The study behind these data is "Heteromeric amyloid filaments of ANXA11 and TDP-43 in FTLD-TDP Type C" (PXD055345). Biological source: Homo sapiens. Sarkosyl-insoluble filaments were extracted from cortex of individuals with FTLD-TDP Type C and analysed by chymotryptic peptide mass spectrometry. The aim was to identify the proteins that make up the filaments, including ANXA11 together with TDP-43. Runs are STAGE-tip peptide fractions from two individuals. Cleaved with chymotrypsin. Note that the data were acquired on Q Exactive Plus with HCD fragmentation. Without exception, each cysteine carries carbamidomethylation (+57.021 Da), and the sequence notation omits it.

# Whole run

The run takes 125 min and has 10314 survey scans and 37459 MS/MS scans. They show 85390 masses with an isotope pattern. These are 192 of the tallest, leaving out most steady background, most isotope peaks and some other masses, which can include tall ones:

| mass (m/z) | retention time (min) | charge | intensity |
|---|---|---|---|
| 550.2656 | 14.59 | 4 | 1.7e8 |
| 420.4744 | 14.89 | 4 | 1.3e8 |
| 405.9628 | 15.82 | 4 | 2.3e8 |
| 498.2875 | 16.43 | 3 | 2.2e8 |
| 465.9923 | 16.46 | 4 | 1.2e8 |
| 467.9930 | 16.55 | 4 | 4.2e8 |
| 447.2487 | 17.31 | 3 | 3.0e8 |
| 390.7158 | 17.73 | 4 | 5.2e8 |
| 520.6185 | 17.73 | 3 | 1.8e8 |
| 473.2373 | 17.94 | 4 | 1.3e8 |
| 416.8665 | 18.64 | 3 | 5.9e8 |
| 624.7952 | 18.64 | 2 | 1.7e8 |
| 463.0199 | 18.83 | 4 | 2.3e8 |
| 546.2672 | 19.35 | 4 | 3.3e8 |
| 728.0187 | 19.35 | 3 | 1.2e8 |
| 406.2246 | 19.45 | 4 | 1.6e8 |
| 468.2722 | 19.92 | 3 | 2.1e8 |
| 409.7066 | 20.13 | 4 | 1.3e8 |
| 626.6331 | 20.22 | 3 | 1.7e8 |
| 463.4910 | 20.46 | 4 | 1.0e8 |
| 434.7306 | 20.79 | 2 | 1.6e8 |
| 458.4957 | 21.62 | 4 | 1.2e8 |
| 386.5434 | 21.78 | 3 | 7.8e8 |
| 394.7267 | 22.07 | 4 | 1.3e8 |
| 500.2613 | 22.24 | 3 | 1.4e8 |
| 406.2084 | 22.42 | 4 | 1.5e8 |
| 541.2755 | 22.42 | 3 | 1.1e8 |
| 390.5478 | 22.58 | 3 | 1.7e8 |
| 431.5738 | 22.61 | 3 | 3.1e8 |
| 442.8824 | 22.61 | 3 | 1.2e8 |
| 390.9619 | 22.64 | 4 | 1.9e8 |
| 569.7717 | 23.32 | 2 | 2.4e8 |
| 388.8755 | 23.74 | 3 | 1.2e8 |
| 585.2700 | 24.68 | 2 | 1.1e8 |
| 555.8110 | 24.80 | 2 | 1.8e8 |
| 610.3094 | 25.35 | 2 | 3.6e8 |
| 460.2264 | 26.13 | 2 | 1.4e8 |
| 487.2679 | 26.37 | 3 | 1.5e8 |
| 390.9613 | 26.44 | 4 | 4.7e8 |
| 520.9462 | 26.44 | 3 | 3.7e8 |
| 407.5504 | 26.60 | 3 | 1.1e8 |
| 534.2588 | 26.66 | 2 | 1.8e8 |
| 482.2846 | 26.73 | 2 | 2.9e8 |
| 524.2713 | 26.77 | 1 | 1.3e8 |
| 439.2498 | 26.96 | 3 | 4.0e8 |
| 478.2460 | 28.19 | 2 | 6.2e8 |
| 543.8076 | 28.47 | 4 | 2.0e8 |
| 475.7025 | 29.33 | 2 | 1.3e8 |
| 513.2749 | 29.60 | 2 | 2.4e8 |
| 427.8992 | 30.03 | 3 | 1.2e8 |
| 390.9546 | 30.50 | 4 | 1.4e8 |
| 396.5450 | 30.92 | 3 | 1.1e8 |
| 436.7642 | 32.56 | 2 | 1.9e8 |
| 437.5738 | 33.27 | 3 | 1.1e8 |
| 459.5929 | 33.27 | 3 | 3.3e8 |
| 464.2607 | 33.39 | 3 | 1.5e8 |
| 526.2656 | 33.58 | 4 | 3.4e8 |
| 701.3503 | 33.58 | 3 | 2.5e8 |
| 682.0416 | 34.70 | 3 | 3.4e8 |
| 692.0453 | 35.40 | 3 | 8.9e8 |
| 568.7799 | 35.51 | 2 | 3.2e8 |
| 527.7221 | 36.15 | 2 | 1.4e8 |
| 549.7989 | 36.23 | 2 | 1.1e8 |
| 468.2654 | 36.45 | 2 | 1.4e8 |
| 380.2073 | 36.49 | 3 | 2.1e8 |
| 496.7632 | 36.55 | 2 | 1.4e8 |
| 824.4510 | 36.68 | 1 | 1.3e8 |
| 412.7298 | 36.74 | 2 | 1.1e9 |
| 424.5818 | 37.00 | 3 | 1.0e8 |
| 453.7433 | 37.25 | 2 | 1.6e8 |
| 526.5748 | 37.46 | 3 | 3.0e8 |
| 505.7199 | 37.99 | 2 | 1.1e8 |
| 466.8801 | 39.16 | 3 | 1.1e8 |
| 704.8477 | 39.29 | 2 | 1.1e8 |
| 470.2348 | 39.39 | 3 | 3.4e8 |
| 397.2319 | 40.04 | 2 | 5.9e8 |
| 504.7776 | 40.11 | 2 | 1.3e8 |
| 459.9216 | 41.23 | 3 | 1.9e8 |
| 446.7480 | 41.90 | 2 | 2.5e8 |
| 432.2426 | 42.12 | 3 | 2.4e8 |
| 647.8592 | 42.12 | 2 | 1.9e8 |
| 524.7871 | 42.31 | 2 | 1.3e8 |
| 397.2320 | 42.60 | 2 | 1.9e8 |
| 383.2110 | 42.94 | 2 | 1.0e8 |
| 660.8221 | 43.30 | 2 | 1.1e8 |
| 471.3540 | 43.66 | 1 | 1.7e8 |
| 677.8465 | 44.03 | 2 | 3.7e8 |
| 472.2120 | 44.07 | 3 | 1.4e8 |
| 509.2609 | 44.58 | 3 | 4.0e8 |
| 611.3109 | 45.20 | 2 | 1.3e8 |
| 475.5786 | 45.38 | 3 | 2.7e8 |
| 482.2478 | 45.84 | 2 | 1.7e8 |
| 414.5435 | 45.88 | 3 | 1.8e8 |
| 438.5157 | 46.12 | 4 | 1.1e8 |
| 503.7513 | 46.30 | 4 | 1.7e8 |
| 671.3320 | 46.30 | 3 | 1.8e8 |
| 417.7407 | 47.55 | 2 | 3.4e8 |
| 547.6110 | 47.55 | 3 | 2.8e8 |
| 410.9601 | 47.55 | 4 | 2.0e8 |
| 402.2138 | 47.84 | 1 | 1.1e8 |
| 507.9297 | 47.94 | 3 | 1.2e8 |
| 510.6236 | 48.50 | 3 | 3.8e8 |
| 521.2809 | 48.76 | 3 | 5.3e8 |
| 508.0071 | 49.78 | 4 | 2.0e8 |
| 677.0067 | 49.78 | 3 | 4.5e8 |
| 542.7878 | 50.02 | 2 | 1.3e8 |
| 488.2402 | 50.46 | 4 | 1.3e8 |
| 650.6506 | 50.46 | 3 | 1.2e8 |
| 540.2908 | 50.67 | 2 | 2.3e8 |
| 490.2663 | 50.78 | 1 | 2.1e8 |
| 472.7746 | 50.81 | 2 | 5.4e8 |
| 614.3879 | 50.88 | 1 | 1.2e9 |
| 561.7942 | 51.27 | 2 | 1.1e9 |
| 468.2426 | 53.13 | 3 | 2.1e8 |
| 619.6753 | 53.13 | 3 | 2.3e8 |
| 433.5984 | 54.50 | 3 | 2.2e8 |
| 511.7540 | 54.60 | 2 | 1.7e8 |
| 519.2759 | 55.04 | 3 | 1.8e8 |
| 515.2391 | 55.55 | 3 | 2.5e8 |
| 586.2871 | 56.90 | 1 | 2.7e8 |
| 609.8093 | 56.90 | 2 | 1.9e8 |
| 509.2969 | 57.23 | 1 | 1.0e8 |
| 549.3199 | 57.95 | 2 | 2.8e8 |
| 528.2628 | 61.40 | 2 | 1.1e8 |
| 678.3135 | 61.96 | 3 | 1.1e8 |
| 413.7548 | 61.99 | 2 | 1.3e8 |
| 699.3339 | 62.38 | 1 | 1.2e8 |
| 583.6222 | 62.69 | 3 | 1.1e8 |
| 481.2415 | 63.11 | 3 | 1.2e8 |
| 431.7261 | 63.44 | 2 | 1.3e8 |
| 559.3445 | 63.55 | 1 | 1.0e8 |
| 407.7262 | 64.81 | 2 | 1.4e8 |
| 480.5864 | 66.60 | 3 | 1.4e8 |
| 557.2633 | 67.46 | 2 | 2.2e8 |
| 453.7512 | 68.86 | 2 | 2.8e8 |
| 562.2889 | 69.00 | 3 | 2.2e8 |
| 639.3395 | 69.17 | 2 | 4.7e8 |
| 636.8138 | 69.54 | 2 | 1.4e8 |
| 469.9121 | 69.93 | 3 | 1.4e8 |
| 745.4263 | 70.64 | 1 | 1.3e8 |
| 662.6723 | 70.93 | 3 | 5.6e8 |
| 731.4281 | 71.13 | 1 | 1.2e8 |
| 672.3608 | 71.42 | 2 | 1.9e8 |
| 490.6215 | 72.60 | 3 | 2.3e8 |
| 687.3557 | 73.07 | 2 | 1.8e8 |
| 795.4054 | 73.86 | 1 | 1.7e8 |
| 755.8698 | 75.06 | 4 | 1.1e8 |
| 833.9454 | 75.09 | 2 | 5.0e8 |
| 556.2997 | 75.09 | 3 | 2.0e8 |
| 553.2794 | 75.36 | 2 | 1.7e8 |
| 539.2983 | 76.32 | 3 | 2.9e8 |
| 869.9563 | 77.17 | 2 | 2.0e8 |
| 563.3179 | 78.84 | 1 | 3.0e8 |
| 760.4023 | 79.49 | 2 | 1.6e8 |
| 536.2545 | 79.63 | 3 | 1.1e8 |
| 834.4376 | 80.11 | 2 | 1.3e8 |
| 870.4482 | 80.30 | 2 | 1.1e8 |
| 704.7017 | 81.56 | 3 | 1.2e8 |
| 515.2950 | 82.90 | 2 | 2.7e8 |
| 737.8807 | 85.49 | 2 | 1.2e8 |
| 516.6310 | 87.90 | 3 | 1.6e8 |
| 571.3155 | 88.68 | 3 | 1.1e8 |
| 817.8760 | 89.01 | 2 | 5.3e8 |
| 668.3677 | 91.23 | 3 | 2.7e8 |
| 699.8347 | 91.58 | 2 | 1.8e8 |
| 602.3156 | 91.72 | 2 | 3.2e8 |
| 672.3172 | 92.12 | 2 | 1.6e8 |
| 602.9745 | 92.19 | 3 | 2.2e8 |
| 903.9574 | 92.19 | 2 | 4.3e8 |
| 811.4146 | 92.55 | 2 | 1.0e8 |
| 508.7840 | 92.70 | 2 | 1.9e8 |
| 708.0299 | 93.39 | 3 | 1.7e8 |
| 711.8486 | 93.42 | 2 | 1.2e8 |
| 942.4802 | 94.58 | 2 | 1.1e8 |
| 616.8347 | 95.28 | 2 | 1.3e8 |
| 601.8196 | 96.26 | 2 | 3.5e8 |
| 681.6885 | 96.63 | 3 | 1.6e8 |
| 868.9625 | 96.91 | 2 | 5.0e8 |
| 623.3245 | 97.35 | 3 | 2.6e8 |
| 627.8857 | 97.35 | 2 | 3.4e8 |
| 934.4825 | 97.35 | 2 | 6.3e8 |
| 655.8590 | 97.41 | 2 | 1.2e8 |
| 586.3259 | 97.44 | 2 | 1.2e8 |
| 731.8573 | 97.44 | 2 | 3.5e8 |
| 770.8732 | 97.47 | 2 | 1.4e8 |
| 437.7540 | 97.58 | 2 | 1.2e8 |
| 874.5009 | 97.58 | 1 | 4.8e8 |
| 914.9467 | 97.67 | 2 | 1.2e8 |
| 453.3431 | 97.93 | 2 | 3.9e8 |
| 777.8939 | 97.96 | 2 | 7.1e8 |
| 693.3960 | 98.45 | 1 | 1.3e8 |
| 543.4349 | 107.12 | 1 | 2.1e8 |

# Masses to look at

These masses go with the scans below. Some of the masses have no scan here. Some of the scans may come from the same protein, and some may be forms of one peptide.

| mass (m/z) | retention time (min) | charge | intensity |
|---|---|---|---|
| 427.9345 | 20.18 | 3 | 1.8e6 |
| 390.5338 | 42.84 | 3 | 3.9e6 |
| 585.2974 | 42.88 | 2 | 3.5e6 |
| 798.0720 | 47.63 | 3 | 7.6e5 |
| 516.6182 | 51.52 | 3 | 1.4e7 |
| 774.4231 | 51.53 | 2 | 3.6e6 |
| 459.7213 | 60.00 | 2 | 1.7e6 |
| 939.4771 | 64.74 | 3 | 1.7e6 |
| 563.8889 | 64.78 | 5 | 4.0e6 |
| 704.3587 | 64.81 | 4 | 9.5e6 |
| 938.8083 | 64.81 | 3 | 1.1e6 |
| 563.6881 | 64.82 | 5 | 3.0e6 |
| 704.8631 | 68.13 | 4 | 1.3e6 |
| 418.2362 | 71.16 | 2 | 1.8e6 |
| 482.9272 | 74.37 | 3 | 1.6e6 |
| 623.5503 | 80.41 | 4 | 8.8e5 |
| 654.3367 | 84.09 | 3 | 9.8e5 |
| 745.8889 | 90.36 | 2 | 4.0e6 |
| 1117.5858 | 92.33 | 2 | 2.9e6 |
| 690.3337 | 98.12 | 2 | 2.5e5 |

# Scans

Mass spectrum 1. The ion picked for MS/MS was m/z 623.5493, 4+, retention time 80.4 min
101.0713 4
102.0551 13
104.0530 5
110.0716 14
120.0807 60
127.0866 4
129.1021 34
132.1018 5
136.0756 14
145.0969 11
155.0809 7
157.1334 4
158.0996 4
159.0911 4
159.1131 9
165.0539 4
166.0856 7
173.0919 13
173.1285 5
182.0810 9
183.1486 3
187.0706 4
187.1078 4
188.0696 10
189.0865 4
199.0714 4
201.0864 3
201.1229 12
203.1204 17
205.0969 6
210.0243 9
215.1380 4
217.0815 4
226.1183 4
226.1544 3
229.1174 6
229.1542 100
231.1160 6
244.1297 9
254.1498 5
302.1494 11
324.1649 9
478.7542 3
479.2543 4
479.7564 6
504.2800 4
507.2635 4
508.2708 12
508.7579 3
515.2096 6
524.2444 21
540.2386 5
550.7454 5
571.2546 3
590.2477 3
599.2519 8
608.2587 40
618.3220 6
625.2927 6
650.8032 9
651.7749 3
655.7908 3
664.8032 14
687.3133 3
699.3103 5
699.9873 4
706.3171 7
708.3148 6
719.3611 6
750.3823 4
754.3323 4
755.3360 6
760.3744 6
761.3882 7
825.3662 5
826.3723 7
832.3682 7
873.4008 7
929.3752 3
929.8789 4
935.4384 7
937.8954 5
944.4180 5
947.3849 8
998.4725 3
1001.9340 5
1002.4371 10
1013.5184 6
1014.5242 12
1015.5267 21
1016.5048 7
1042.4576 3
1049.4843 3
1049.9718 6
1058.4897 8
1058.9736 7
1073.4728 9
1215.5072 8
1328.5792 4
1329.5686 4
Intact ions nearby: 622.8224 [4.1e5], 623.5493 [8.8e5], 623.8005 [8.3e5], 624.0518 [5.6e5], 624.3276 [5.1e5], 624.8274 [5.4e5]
Candidates: {"SVHTDKESSEDISETNDKLFPL": "near certain"}
From: Reticulon-3 (RTN3, O95197)
Interpreted peaks: y1 (132.1018); y2 (229.1542); b2 (187.1078); b3 (324.1649); b5 (540.2386); b10++ (550.7454); b11 (1215.5072); b11++ (608.2587); b12 (1328.5792); b12++ (664.8032); b13++ (708.3148); b17++ (937.8954); b18++ (1001.9340); b19++ (1058.4897); b11-H2O++ (599.2519); b12-H2O++ (655.7908); b13-H2O++ (699.3103); b17-NH3++ (929.3752); b19-H2O++ (1049.4843); b19-NH3++ (1049.9718); a2 (159.1131); int(DKLF) (504.2800); imm(E) (102.0551); imm(H) (110.0716); imm(F) (120.0807); b17-NH3++ iso1 (929.8789); b18++ iso1 (1002.4371)

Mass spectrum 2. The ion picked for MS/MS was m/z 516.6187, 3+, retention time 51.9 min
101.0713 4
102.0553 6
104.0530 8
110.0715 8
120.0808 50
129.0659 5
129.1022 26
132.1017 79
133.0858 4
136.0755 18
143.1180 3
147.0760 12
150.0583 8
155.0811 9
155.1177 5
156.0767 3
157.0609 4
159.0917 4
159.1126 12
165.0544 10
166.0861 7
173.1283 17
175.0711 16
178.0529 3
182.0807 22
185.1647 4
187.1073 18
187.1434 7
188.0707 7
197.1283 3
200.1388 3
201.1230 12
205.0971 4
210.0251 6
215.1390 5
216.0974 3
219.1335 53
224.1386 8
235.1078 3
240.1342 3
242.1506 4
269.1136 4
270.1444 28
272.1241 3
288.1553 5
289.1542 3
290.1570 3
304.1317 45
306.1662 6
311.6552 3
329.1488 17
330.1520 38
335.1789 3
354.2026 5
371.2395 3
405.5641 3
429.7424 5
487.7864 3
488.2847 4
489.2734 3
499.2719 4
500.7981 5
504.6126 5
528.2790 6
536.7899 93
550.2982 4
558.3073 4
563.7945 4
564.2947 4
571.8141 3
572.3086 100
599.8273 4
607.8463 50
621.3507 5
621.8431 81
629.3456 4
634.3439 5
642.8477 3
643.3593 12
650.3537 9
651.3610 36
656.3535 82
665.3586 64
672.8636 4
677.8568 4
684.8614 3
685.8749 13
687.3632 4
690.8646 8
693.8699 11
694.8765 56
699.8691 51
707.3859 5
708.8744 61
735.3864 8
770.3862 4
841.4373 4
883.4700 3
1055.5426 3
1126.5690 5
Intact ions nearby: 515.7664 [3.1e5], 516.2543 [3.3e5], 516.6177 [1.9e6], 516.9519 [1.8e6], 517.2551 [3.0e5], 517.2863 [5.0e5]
Candidates: {"TIRETTRVDAVSSL": "near certain"}
From: Reticulon-3 (RTN3, O95197)
Interpreted peaks: y1 (132.1017); y2 (219.1335); y3 (306.1662); b2 (215.1390); b3 (371.2395); b7++ (429.7424); b9++ (536.7899); b10++ (572.3086); b11++ (621.8431); b12++ (665.3586); b13++ (708.8744); y2-H2O (201.1230); y3-H2O (288.1553); b2-H2O (197.1283); b9-NH3 (1055.5426); b9-NH3++ (528.2790); b10-NH3++ (563.7945); b12-H2O++ (656.3535); b13-H2O++ (699.8691); a2 (187.1434); int(SS-CO) (147.0760); int(SS-H2O) (157.0609); int(VS-CO) (159.1126); int(SS) (175.0711); int(VS) (187.1073); imm(E) (102.0553); b10-NH3++ iso1 (564.2947)

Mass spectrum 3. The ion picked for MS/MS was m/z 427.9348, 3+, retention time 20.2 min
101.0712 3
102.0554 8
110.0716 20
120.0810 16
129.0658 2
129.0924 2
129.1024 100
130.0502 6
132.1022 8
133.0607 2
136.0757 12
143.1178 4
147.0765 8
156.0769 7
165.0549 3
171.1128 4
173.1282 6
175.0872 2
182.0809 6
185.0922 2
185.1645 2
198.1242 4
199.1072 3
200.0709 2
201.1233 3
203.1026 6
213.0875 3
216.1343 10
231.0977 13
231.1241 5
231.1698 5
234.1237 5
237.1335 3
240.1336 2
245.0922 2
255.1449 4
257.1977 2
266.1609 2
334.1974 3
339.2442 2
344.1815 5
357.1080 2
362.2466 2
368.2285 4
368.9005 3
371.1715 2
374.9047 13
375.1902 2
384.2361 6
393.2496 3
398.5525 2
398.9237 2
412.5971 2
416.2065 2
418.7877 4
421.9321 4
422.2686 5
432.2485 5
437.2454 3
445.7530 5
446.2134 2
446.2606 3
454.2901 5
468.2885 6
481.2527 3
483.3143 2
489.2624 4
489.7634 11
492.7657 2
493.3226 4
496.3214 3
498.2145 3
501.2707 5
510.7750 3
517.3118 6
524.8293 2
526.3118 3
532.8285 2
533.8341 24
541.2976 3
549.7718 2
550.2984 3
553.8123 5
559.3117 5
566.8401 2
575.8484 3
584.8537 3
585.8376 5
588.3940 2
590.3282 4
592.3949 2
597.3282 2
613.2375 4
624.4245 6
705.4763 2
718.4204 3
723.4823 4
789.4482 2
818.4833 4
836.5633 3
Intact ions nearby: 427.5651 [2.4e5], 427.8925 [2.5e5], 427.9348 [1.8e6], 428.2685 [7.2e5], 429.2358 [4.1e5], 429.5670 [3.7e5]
Candidates: {"SKTELVKKHVL": "near certain"}
From: Reticulon-3 (RTN3, O95197)
Interpreted peaks: y1 (132.1022); y2 (231.1698); y3 (368.2285); y4 (496.3214); y5 (624.4245); y6 (723.4823); y6++ (362.2466); y7 (836.5633); y7++ (418.7877); y8++ (483.3143); y9++ (533.8341); y10+++ (398.9237); b2 (216.1343); b5 (559.3117); b9++ (526.3118); b10++ (575.8484); y9-H2O++ (524.8293); b2-H2O (198.1242); b2-NH3 (199.1072); b5-H2O (541.2976); b9-H2O++ (517.3118); b10-H2O++ (566.8401); parent-H2O+++ (421.9321); int(TEL) (344.1815); int(VKKH) (493.3226); imm(E) (102.0554); imm(H) (110.0716); parent-H2O+++ iso1 (422.2686)

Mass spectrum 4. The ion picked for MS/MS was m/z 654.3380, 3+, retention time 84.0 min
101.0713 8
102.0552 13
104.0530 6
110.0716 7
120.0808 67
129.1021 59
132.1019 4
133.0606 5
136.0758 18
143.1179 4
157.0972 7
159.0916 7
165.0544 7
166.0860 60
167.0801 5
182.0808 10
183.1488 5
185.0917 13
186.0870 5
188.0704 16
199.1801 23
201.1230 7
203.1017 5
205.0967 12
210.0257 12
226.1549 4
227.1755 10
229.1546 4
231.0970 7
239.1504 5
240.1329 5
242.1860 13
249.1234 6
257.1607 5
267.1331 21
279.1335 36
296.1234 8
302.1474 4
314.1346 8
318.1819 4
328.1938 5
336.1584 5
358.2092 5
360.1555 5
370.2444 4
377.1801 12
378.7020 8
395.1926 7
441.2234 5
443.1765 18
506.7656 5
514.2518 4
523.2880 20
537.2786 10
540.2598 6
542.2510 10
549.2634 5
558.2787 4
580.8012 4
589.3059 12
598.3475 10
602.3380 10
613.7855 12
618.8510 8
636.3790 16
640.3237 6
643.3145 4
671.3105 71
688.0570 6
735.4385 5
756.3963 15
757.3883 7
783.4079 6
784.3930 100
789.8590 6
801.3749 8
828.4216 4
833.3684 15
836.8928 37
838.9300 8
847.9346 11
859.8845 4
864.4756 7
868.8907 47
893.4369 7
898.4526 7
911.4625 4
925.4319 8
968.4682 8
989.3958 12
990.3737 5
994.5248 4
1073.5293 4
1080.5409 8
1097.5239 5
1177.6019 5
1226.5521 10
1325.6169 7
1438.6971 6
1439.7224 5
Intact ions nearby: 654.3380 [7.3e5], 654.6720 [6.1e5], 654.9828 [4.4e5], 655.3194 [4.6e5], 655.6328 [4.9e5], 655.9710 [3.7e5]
Candidates: {"AQRDAELPSEEVLKQTF": "near certain"}
From: Reticulon-3 (RTN3, O95197)
Interpreted peaks: y1 (166.0860); y2 (267.1331); y3 (395.1926); y4 (523.2880); y5 (636.3790); y6 (735.4385); y7 (864.4756); y9 (1080.5409); y10 (1177.6019); y10++ (589.3059); b6 (671.3105); b6++ (336.1584); b7 (784.3930); b8++ (441.2234); b9 (968.4682); b10 (1097.5239); b10++ (549.2634); b11 (1226.5521); b11++ (613.7855); b12 (1325.6169); b13 (1438.6971); b15++ (847.9346); b16++ (898.4526); y2-H2O (249.1234); y3-H2O (377.1801); y10-NH3++ (580.8012); b10-H2O++ (540.2598); b15-H2O++ (838.9300); a6 (643.3145); a7 (756.3963); int(PS-CO) (157.0972); int(PS-H2O) (167.0801); int(PS) (185.0917); int(LK) (242.1860); int(KQ) (257.1607); int(PSE-H2O) (296.1234); int(PSE) (314.1346); int(KQT) (358.2092); int(LKQ) (370.2444); int(PSEE) (443.1765); imm(Q) (101.0713); imm(E) (102.0552); imm(F) (120.0808)

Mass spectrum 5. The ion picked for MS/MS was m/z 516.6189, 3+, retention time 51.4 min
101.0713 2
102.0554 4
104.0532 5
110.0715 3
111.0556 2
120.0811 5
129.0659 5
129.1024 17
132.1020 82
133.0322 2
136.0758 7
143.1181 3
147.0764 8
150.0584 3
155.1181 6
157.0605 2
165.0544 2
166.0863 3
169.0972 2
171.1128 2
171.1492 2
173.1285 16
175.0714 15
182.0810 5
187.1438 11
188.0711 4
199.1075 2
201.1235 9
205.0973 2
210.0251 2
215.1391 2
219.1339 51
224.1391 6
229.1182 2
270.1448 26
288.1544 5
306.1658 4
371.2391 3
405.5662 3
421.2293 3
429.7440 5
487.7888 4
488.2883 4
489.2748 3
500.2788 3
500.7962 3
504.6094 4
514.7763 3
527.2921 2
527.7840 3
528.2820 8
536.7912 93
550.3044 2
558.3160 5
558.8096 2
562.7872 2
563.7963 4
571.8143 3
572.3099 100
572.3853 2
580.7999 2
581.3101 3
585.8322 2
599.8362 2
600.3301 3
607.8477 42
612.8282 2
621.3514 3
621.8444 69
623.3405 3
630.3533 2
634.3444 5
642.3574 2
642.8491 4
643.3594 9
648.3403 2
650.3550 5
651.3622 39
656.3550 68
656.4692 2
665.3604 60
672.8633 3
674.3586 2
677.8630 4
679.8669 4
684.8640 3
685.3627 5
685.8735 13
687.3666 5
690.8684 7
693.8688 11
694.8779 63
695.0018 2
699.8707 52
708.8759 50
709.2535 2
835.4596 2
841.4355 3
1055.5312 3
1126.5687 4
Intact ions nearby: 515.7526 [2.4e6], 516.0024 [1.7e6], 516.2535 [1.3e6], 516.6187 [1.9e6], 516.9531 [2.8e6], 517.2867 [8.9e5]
Same precursor as scan 2. The peaks in common include that scan's b9++, b10++, b11++, b12++, b13++, y1, y2 and y3.
Candidates: {"TIRETTRVDAVSSL": "near certain"}
From: Reticulon-3 (RTN3, O95197)
Interpreted peaks: y1 (132.1020); y2 (219.1339); y3 (306.1658); b2 (215.1391); b3 (371.2391); b4 (500.2788); b7++ (429.7440); b9++ (536.7912); b10++ (572.3099); b11++ (621.8444); b12++ (665.3604); b13++ (708.8759); y2-H2O (201.1235); y3-H2O (288.1544); b7-NH3++ (421.2293); b9-H2O++ (527.7840); b9-NH3++ (528.2820); b10-NH3++ (563.7963); b12-H2O++ (656.3550); b13-H2O++ (699.8707); a2 (187.1438); int(AV-CO) (143.1181); int(SS-CO) (147.0764); int(SS-H2O) (157.0605); int(AV) (171.1128); int(SS) (175.0714); imm(E) (102.0554)

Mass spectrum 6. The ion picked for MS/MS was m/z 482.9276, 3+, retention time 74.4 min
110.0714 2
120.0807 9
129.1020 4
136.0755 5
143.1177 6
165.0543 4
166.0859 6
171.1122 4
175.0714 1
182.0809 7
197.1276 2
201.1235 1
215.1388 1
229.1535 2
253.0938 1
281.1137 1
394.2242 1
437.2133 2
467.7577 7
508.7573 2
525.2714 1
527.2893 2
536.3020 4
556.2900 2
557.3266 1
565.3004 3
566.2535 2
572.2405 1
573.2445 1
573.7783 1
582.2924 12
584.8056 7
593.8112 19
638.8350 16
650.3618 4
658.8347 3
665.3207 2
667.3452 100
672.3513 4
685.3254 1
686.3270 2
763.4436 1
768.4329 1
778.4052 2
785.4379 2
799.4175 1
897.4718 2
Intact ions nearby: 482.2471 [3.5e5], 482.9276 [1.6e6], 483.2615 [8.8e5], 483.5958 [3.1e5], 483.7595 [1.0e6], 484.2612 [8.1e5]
Candidates: {"IGLNDRIVERDF": "near certain"}
From: Neurocan core protein (NCAN, O14594)
Interpreted peaks: y1 (166.0859); y2 (281.1137); y3 (437.2133); y4 (566.2535); y5 (665.3207); y6 (778.4052); y7++ (467.7577); y8++ (525.2714); y9++ (582.2924); y10++ (638.8350); y11++ (667.3452); b2 (171.1122); y9-NH3++ (573.7783); y11-NH3++ (658.8347); a2 (143.1177); imm(F) (120.0807)

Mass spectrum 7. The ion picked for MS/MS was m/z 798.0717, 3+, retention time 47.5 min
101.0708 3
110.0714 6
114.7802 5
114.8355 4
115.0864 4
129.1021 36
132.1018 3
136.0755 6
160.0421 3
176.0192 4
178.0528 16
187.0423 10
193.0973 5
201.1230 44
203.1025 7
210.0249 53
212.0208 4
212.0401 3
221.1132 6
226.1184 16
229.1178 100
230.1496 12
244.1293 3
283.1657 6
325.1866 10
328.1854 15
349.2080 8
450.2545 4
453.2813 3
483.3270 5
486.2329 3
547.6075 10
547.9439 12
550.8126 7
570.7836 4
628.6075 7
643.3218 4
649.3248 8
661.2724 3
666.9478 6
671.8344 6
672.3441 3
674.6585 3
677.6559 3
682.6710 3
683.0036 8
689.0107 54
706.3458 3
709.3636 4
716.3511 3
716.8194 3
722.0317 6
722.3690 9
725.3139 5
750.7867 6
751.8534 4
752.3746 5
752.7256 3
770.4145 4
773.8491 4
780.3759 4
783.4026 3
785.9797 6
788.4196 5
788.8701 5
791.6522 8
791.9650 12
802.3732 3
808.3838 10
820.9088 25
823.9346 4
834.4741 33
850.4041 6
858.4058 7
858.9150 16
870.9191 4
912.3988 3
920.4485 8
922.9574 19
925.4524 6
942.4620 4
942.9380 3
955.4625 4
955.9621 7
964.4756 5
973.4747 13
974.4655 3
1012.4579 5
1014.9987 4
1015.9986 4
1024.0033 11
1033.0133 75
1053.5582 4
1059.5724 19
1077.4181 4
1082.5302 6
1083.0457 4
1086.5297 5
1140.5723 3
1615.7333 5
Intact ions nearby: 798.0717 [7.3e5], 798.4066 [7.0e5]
Candidates: {"DLVPQVKQQTDKSSDCITKTT": "very likely"}
From: Reticulon-3 (RTN3, O95197)
Interpreted peaks: y2 (221.1132); y3 (349.2080); y4 (450.2545); y9 (1012.4579); y10++ (570.7836); y15++ (870.9191); y16++ (920.4485); y18++ (1033.0133); y18+++ (689.0107); y19++ (1082.5302); y19+++ (722.0317); b2 (229.1178); b3 (328.1854); y2-H2O (203.1025); y6-NH3 (706.3458); y18-H2O++ (1024.0033); a2 (201.1230); int(VPQ) (325.1866); int(PQVK) (453.2813); imm(Q) (101.0708); y19+++ iso1 (722.3690)

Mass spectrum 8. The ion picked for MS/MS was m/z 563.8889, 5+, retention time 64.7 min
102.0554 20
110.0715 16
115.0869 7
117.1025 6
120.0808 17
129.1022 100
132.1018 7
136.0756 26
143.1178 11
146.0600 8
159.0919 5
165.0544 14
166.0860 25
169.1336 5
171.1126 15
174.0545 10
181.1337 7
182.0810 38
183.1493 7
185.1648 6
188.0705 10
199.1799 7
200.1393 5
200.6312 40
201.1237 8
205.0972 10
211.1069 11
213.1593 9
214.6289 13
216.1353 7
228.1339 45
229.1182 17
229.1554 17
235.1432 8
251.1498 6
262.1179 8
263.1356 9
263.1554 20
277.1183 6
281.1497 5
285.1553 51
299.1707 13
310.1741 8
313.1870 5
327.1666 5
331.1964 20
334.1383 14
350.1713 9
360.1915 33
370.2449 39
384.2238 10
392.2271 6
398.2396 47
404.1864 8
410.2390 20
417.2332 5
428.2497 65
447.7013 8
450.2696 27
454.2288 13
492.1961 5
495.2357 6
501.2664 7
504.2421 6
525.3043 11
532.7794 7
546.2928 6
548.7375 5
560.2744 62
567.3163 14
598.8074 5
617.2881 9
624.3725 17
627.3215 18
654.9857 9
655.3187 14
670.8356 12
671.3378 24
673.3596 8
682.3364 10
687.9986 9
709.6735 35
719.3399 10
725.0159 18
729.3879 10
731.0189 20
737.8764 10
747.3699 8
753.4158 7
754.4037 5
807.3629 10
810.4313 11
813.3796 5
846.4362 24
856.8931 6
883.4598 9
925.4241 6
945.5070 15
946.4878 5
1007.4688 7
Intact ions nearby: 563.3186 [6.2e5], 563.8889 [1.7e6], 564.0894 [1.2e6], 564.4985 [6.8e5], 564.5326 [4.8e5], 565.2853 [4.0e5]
Candidates: {"KTTPPVEVLHENESGGSEIKDIGSKY isolated at M+1": "near certain"}
From: Reticulon-3 (RTN3, O95197)
Interpreted peaks: y1 (182.0810); y2 (310.1741); y4 (454.2288); y5 (567.3163); y6 (682.3364); y7 (810.4313); y11++ (598.8074); y12++ (627.3215); y13++ (670.8356); y16++ (856.8931); y17++ (925.4241); y17+++ (617.2881); y18+++ (654.9857); y19+++ (687.9986); y20+++ (731.0189); b3 (331.1964); b4 (428.2497); b4++ (214.6289); b5 (525.3043); b5++ (263.1554); b6 (624.3725); b7 (753.4158); b12++ (673.3596); b13++ (737.8764); b3-H2O (313.1870); b4-H2O (410.2390); parent-NH3^5 (560.2744); imm(E) (102.0554); imm(H) (110.0715); imm(Y) (136.0756); y18+++ iso1 (655.3187); y13++ iso1 (671.3378)

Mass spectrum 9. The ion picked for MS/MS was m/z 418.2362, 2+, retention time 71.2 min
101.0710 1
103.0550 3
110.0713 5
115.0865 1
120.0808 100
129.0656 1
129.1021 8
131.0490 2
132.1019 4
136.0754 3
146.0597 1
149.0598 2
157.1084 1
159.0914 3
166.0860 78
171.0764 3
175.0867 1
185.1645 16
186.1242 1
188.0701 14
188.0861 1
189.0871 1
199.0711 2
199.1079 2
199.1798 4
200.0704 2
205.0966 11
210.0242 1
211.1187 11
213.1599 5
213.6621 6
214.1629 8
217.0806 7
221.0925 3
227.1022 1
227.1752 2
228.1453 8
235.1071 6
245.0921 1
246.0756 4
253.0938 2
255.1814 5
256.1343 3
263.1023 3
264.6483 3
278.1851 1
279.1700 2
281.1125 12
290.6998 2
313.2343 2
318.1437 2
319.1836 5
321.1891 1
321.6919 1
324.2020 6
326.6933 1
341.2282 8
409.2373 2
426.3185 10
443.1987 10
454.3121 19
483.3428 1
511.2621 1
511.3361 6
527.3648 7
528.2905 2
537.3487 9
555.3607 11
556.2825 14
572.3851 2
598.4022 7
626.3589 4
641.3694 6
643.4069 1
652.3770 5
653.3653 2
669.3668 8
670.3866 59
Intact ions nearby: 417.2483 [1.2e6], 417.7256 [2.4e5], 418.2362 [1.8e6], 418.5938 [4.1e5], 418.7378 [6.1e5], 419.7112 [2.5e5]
Candidates: {"ARLLTDF": "very likely"}
From: Reticulon-3 (RTN3, O95197)
Interpreted peaks: y1 (166.0860); y2 (281.1125); b2 (228.1453); b3 (341.2282); b4 (454.3121); b5 (555.3607); b5++ (278.1851); b6 (670.3866); y2-H2O (263.1023); b2-NH3 (211.1187); b3-NH3 (324.2020); b5-H2O (537.3487); b6-H2O (652.3770); b6-NH3 (653.3653); b6-H2O++ (326.6933); a3 (313.2343); a4 (426.3185); a5 (527.3648); int(TD-CO) (189.0871); int(TD-H2O) (199.0711); int(LL-CO) (199.1798); int(TD) (217.0806); int(LL) (227.1752); imm(F) (120.0808)

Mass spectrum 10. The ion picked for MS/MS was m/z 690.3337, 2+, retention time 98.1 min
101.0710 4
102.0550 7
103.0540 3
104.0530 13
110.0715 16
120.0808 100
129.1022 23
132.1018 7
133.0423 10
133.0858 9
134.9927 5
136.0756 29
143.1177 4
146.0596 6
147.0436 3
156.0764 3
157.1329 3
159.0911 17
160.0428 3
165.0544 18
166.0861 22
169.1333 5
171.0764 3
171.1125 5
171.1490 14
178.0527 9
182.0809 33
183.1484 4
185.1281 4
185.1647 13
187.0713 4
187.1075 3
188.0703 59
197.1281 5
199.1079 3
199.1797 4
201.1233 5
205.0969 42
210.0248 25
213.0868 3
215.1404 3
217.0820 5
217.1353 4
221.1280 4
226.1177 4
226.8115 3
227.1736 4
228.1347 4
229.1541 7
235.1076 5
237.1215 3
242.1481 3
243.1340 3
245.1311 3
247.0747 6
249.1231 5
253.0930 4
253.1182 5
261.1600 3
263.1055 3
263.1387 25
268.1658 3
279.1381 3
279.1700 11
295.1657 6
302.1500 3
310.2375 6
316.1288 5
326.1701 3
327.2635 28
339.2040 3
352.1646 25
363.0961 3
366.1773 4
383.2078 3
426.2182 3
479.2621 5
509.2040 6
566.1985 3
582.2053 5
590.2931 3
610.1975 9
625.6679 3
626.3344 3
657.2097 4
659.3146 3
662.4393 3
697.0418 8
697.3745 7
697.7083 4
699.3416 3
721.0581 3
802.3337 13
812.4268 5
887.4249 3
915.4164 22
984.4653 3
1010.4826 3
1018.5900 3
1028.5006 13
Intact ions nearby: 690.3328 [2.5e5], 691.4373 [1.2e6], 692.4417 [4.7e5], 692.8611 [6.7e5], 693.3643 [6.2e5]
Candidates: {"TDFSVHDLIFW": "very likely"}
From: Reticulon-3 (RTN3, O95197)
Interpreted peaks: y1 (205.0969); y2 (352.1646); b2 (217.0820); b7 (802.3337); b8 (915.4164); b9 (1028.5006); b9-H2O (1010.4826); a8 (887.4249); int(HDL) (366.1773); int(HDLI) (479.2621); imm(H) (110.0715); imm(F) (120.0808); imm(W) (159.0911)

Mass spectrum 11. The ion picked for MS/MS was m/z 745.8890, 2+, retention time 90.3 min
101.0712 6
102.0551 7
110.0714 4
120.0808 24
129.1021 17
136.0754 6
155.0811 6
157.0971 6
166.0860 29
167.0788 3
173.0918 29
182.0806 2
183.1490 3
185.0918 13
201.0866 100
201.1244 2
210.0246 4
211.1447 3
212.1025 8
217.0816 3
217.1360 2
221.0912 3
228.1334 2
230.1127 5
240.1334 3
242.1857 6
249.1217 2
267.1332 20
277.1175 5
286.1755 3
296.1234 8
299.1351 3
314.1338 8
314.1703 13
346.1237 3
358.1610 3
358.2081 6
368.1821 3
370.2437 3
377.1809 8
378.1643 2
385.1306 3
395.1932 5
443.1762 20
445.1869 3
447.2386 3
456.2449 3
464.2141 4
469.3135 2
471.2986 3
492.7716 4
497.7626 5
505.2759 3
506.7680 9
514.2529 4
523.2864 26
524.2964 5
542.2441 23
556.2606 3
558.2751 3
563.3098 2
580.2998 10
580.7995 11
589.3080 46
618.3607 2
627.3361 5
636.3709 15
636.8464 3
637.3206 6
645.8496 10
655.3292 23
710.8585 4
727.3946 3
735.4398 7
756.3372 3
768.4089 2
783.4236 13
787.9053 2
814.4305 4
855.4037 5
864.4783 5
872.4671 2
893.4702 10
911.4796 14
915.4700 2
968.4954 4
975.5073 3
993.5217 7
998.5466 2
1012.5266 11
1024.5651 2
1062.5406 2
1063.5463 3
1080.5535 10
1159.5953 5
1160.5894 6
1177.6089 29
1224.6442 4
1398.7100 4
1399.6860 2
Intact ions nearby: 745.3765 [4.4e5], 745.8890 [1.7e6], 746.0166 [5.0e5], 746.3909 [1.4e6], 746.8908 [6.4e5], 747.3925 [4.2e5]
Relative to scan 4, the neutral mass is about 470.23 Da lighter. Shared peaks include scan 4's y3, y4, y5, y6, y7, y9, y10 and y10++. Shifted by that mass: scan 4's b6 to 201.0866 (b2 here), b7 to 314.1703 (b3 here), b11 to 756.3372 (b7 here), b12 to 855.4037 (b8 here).
Candidates: {"AELPSEEVLKQTF": "near certain"}
From: Reticulon-3 (RTN3, O95197)
Interpreted peaks: y1 (166.0860); y2 (267.1332); y3 (395.1932); y4 (523.2864); y5 (636.3709); y6 (735.4398); y7 (864.4783); y8 (993.5217); y9 (1080.5535); y10 (1177.6089); y10++ (589.3080); y11++ (645.8496); b2 (201.0866); b3 (314.1703); b7 (756.3372); b8 (855.4037); b9 (968.4954); b11 (1224.6442); y2-H2O (249.1217); y3-H2O (377.1809); y3-NH3 (378.1643); y4-H2O (505.2759); y5-H2O (618.3607); y8-H2O (975.5073); y9-H2O (1062.5406); y10-H2O (1159.5953); y10-NH3 (1160.5894); y10-H2O++ (580.2998); y10-NH3++ (580.7995); y11-H2O++ (636.8464); a2 (173.0918); a3 (286.1755); int(PS-CO) (157.0971); int(LP-CO) (183.1490); int(PS) (185.0918); int(LP) (211.1447); int(QT-H2O) (212.1025); int(SE) (217.0816); int(QT) (230.1127); int(LK) (242.1857); int(PSE-H2O) (296.1234); int(PSE) (314.1338); int(SEE) (346.1237); int(EEV) (358.1610); int(KQT) (358.2081); int(LKQ) (370.2437); int(PSEE) (443.1762); int(VLKQ) (469.3135); int(PSEEV) (542.2441); int(PSEEVL) (655.3292); imm(Q) (101.0712); imm(E) (102.0551); imm(F) (120.0808)

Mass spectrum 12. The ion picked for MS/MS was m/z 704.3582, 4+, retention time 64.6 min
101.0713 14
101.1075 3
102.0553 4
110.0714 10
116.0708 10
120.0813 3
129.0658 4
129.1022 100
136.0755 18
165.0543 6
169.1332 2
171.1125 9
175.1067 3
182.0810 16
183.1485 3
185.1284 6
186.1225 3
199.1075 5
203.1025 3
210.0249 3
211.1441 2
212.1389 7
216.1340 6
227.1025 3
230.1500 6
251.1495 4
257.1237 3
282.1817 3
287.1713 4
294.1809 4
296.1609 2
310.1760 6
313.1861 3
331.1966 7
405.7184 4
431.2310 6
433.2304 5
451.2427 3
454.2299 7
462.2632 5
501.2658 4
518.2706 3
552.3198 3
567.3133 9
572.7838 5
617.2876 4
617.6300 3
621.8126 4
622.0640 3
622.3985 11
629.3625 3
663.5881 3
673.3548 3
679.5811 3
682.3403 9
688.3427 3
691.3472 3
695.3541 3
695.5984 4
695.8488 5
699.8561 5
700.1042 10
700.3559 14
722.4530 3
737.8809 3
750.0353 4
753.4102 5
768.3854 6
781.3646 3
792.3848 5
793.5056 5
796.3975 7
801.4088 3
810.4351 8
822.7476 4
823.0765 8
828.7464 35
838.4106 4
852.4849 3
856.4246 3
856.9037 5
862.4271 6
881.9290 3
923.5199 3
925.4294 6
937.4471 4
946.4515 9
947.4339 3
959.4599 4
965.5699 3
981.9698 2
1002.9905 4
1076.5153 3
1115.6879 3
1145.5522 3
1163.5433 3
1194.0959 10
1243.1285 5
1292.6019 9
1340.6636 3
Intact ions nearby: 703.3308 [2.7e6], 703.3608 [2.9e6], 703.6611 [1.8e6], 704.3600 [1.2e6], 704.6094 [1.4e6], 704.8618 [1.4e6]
Candidates: {"KTTPPVEVLHENESGGSEIKDIGSKY": "near certain"}
From: Reticulon-3 (RTN3, O95197)
Interpreted peaks: y1 (182.0810); y2 (310.1760); y3++ (199.1075); y4 (454.2299); y5 (567.3133); y6 (682.3403); y7 (810.4351); y7++ (405.7184); y8 (923.5199); y8++ (462.2632); y13 (1340.6636); y15++ (792.3848); y16++ (856.9037); y17++ (925.4294); y17+++ (617.2876); y18++ (981.9698); y21++ (1145.5522); y22++ (1194.0959); y22+++ (796.3975); y23+++ (828.7464); y23++++ (621.8126); y24+++ (862.4271); b2 (230.1500); b3 (331.1966); b7 (753.4102); b8 (852.4849); b9 (965.5699); b12++ (673.3548); b13++ (737.8809); b16++ (838.4106); b17++ (881.9290); b18++ (946.4515); b19++ (1002.9905); b21+++ (750.0353); y9-NH3++ (518.2706); b2-H2O (212.1389); b3-H2O (313.1861); b15-NH3++ (801.4088); b18-H2O++ (937.4471); a1 (101.1075); parent-H2O++++ (699.8561); parent-NH3++++ (700.1042); int(IG) (171.1125); int(TT-CO) (175.1067); int(TT) (203.1025); int(SK) (216.1340); int(LH) (251.1495); int(PPV) (294.1809); int(TPP) (296.1609); imm(E) (102.0553); imm(H) (110.0714); imm(Y) (136.0755); y23++++ iso1 (622.0640); parent-NH3++++ iso1 (700.3559)

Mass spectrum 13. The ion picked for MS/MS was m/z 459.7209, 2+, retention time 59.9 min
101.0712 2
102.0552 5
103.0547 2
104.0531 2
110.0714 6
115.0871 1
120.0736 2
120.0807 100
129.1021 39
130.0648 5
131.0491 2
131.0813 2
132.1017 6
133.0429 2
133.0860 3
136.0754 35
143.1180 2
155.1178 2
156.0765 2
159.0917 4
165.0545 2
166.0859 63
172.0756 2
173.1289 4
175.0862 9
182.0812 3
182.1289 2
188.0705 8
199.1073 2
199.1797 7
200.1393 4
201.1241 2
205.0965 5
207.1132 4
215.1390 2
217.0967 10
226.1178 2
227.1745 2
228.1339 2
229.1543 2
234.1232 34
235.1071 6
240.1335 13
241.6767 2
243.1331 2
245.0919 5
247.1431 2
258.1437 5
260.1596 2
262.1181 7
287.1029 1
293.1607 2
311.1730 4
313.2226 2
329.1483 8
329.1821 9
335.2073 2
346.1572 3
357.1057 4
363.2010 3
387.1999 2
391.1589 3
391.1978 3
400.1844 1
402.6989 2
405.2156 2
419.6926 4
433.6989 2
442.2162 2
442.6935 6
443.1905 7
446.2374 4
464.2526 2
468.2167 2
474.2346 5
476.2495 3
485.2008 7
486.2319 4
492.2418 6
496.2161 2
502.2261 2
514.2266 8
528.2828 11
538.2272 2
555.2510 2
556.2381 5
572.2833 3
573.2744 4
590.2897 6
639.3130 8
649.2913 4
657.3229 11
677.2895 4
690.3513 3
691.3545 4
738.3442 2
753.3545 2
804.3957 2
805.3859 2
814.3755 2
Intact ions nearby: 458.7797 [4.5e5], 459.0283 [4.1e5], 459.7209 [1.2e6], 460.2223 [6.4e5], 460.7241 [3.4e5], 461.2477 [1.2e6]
Candidates: {"NFEKAYF": "near certain"}
From: AP-1 complex subunit sigma-1A (AP1S1, P61966) (or a close relative)
Interpreted peaks: y1 (166.0859); y2 (329.1483); y3 (400.1844); y4 (528.2828); y5 (657.3229); y6 (804.3957); y6++ (402.6989); b2 (262.1181); b3 (391.1589); b5 (590.2897); b6 (753.3545); y5-H2O (639.3130); b2-NH3 (245.0919); b4-NH3 (502.2261); b5-H2O (572.2833); a2 (234.1232); int(KA) (200.1393); int(AY-CO) (207.1132); int(AY) (235.1071); int(EK-H2O) (240.1335); int(EK) (258.1437); int(EKA-H2O) (311.1730); int(EKA) (329.1821); int(KAY) (363.2010); int(FEKA) (476.2495); int(EKAY) (492.2418); imm(E) (102.0552); imm(F) (120.0807); imm(Y) (136.0754)

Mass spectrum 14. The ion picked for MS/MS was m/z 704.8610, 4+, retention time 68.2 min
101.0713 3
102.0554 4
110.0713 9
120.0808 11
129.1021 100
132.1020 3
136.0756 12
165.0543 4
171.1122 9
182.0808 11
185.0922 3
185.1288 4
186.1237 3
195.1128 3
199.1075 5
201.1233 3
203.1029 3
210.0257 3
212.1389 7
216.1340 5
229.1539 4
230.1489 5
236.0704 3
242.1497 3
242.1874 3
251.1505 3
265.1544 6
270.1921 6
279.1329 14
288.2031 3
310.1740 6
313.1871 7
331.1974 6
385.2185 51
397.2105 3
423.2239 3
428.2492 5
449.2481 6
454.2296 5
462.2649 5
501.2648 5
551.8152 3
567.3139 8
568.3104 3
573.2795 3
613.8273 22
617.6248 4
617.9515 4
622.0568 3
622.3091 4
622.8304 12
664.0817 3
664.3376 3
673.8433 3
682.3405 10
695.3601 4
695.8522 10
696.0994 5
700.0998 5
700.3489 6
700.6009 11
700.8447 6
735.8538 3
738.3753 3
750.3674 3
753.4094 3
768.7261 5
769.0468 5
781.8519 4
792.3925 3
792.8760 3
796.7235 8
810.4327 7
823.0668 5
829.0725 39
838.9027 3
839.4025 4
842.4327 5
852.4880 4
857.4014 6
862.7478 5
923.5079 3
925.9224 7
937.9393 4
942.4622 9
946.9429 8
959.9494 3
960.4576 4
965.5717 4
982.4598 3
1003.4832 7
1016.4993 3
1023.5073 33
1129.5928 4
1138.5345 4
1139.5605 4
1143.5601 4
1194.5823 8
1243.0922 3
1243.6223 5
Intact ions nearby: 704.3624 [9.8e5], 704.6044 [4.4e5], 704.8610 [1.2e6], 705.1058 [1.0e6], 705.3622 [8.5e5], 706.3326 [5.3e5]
Candidates: {"KTTPPVEVLHEN(deam)ESGGSEIKDIGSKY isolated at M+1": "very likely"}
From: Reticulon-3 (RTN3, O95197)
Interpreted peaks: y1 (182.0808); y2 (310.1740); y3 (397.2105); y3++ (199.1075); y4 (454.2296); y5 (567.3139); y6 (682.3405); y7 (810.4327); y8 (923.5079); y8++ (462.2649); y15++ (792.8760); y16++ (857.4014); y17++ (925.9224); y17+++ (617.6248); y18++ (982.4598); y22++ (1194.5823); y22+++ (796.7235); y23++ (1243.0922); y23+++ (829.0725); y23++++ (622.0568); y24+++ (862.7478); b2 (230.1489); b3 (331.1974); b4 (428.2492); b7 (753.4094); b8 (852.4880); b9 (965.5717); b10++ (551.8152); b12++ (673.8433); b13++ (738.3753); b16++ (838.9027); b18++ (946.9429); b19++ (1003.4832); b21+++ (750.3674); y6-H2O (664.3376); b2-H2O (212.1389); b3-H2O (313.1871); b18-H2O++ (937.9393); parent-H2O++++ (700.0998); parent-NH3++++ (700.3489); int(PPVE) (423.2239); imm(E) (102.0554); imm(H) (110.0713); imm(Y) (136.0756); y23++++ iso1 (622.3091); parent-NH3++++ iso1 (700.6009); b16++ iso1 (839.4025)

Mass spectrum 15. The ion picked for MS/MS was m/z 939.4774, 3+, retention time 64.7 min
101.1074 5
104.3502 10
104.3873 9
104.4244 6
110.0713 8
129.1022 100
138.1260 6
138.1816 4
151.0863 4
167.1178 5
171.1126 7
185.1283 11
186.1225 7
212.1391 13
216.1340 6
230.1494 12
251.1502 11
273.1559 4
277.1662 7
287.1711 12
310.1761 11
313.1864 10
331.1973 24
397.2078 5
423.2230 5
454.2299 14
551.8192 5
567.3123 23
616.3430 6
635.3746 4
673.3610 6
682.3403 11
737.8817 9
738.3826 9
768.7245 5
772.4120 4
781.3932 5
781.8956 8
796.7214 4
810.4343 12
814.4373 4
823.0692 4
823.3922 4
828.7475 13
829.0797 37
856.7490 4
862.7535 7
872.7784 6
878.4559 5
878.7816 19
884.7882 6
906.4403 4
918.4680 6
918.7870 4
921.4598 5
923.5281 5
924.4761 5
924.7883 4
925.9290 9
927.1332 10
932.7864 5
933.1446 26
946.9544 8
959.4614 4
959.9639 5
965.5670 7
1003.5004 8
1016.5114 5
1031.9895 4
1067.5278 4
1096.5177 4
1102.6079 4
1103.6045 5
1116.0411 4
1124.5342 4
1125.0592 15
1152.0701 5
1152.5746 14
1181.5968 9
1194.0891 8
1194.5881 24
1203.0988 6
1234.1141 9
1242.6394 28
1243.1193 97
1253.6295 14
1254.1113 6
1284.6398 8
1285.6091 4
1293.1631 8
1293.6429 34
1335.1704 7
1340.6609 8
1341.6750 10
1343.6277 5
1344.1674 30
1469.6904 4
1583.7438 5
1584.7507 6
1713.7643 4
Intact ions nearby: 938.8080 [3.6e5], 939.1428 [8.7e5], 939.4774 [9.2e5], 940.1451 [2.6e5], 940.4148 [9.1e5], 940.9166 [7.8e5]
Candidates: {"KTTPPVEVLHEN(deam)ESGGSEIKDIGSKY isolated at M+1": "very likely"}
From: Reticulon-3 (RTN3, O95197)
Interpreted peaks: y2 (310.1761); y3 (397.2078); y4 (454.2299); y5 (567.3123); y6 (682.3403); y7 (810.4343); y8 (923.5281); y12 (1253.6295); y13 (1340.6609); y14 (1469.6904); y15 (1584.7507); y16 (1713.7643); y17++ (925.9290); y19++ (1031.9895); y20++ (1096.5177); y22++ (1194.5881); y23++ (1243.1193); y23+++ (829.0797); y24++ (1293.6429); y24+++ (862.7535); y25++ (1344.1674); b2 (230.1494); b3 (331.1973); b9 (965.5670); b10 (1102.6079); b10++ (551.8192); b11++ (616.3430); b13++ (738.3826); b14++ (781.8956); b18++ (946.9544); b19++ (1003.5004); b20++ (1067.5278); b21++ (1125.0592); b22++ (1181.5968); y23-H2O++ (1234.1141); y24-H2O++ (1284.6398); y25-H2O++ (1335.1704); b2-H2O (212.1391); b3-H2O (313.1864); b21-H2O++ (1116.0411); a1 (101.1074); parent-H2O+++ (933.1446); int(IG) (171.1126); int(SK) (216.1340); int(LH) (251.1502); int(GSK) (273.1559); int(PPVE) (423.2230); int(PPVEVL) (635.3746); imm(H) (110.0713); b10 iso1 (1103.6045); y13 iso1 (1341.6750)

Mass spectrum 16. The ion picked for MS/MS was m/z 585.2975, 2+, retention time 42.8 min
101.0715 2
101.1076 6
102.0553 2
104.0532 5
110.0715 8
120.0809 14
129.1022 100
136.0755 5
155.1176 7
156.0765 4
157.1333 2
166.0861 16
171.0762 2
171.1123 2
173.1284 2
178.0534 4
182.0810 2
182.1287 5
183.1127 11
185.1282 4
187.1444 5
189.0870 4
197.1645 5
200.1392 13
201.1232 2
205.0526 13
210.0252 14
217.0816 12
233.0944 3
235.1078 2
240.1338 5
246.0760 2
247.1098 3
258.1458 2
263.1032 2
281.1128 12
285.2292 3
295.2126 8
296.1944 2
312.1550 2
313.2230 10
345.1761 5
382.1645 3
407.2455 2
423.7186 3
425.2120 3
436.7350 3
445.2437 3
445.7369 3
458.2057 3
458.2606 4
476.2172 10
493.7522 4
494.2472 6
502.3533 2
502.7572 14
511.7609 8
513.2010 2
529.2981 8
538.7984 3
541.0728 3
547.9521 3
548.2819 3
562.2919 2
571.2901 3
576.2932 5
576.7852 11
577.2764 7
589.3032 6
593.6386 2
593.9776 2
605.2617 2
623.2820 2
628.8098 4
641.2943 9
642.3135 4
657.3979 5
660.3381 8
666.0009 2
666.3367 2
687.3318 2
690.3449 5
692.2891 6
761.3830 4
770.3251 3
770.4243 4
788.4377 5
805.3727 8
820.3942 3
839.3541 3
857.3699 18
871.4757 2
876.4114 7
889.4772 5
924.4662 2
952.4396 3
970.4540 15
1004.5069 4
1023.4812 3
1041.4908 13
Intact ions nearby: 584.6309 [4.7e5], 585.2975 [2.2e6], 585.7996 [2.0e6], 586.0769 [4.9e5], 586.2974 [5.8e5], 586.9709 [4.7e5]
Candidates: {"KAISEKMTDF": "near certain"}
From: Reticulon-3 (RTN3, O95197)
Interpreted peaks: y1 (166.0861); y2 (281.1128); y3 (382.1645); y4 (513.2010); y5 (641.2943); y7 (857.3699); y8 (970.4540); y9 (1041.4908); b2 (200.1392); b3 (313.2230); b5 (529.2981); b6 (657.3979); b7 (788.4377); b8 (889.4772); b8++ (445.2437); b9 (1004.5069); b9++ (502.7572); y2-H2O (263.1032); y5-H2O (623.2820); y7-H2O (839.3541); y8-H2O (952.4396); y9-H2O (1023.4812); b2-H2O (182.1287); b2-NH3 (183.1127); b3-H2O (295.2126); b3-NH3 (296.1944); b7-H2O (770.4243); b8-H2O (871.4757); b8-NH3++ (436.7350); b9-H2O++ (493.7522); b9-NH3++ (494.2472); a1 (101.1076); a3 (285.2292); parent-H2O++ (576.2932); parent-NH3++ (576.7852); int(AI-CO) (157.1333); int(IS-CO) (173.1284); int(AI) (185.1282); int(SE-CO) (189.0870); int(IS) (201.1232); int(SE) (217.0816); int(MT) (233.0944); int(EK-H2O) (240.1338); int(EK) (258.1458); int(SEK) (345.1761); int(ISEK) (458.2606); int(SEKM) (476.2172); imm(E) (102.0553); imm(M) (104.0532); imm(F) (120.0809)

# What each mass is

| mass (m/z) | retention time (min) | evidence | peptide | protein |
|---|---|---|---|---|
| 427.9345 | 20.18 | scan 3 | SKTELVKKHVL | RTN3 |
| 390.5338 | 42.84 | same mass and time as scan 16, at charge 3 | KAISEKMTDF | RTN3 |
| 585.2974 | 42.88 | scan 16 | KAISEKMTDF | RTN3 |
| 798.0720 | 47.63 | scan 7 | DLVPQVKQQTDKSSDCITKTT | RTN3 |
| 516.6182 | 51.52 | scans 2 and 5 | TIRETTRVDAVSSL | RTN3 |
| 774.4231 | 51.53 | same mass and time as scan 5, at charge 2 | TIRETTRVDAVSSL | RTN3 |
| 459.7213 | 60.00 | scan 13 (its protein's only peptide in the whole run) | NFEKAYF | AP1S1 (or a close relative) (rests on one peptide) |
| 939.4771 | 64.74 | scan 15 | KTTPPVEVLHEN(deam)ESGGSEIKDIGSKY isolated at M+1 | RTN3 |
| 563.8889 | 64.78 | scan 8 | KTTPPVEVLHENESGGSEIKDIGSKY isolated at M+1 | RTN3 |
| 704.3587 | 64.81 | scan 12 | KTTPPVEVLHENESGGSEIKDIGSKY | RTN3 |
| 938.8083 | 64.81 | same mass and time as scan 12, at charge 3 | KTTPPVEVLHENESGGSEIKDIGSKY | RTN3 |
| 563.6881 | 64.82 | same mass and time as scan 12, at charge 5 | KTTPPVEVLHENESGGSEIKDIGSKY | RTN3 |
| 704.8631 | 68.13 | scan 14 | KTTPPVEVLHEN(deam)ESGGSEIKDIGSKY isolated at M+1 | RTN3 |
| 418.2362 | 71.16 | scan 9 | ARLLTDF | RTN3 |
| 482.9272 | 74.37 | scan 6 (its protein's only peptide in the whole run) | IGLNDRIVERDF | NCAN (rests on one peptide) |
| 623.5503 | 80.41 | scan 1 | SVHTDKESSEDISETNDKLFPL | RTN3 |
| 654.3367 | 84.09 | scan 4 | AQRDAELPSEEVLKQTF | RTN3 |
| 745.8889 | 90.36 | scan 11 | AELPSEEVLKQTF | RTN3 |
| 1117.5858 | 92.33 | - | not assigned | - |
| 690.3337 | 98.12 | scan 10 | TDFSVHDLIFW | RTN3 |

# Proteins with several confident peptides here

- Scans 1, 2, 3, 4, 5, 7, 8, 9, 10, 11, 12, 14, 15 and 16: 10 peptides of Reticulon-3 (RTN3, O95197). These scans cover residues 276-297, 343-363, 675-710, 762-778 and 811-850 of its 1032 residues.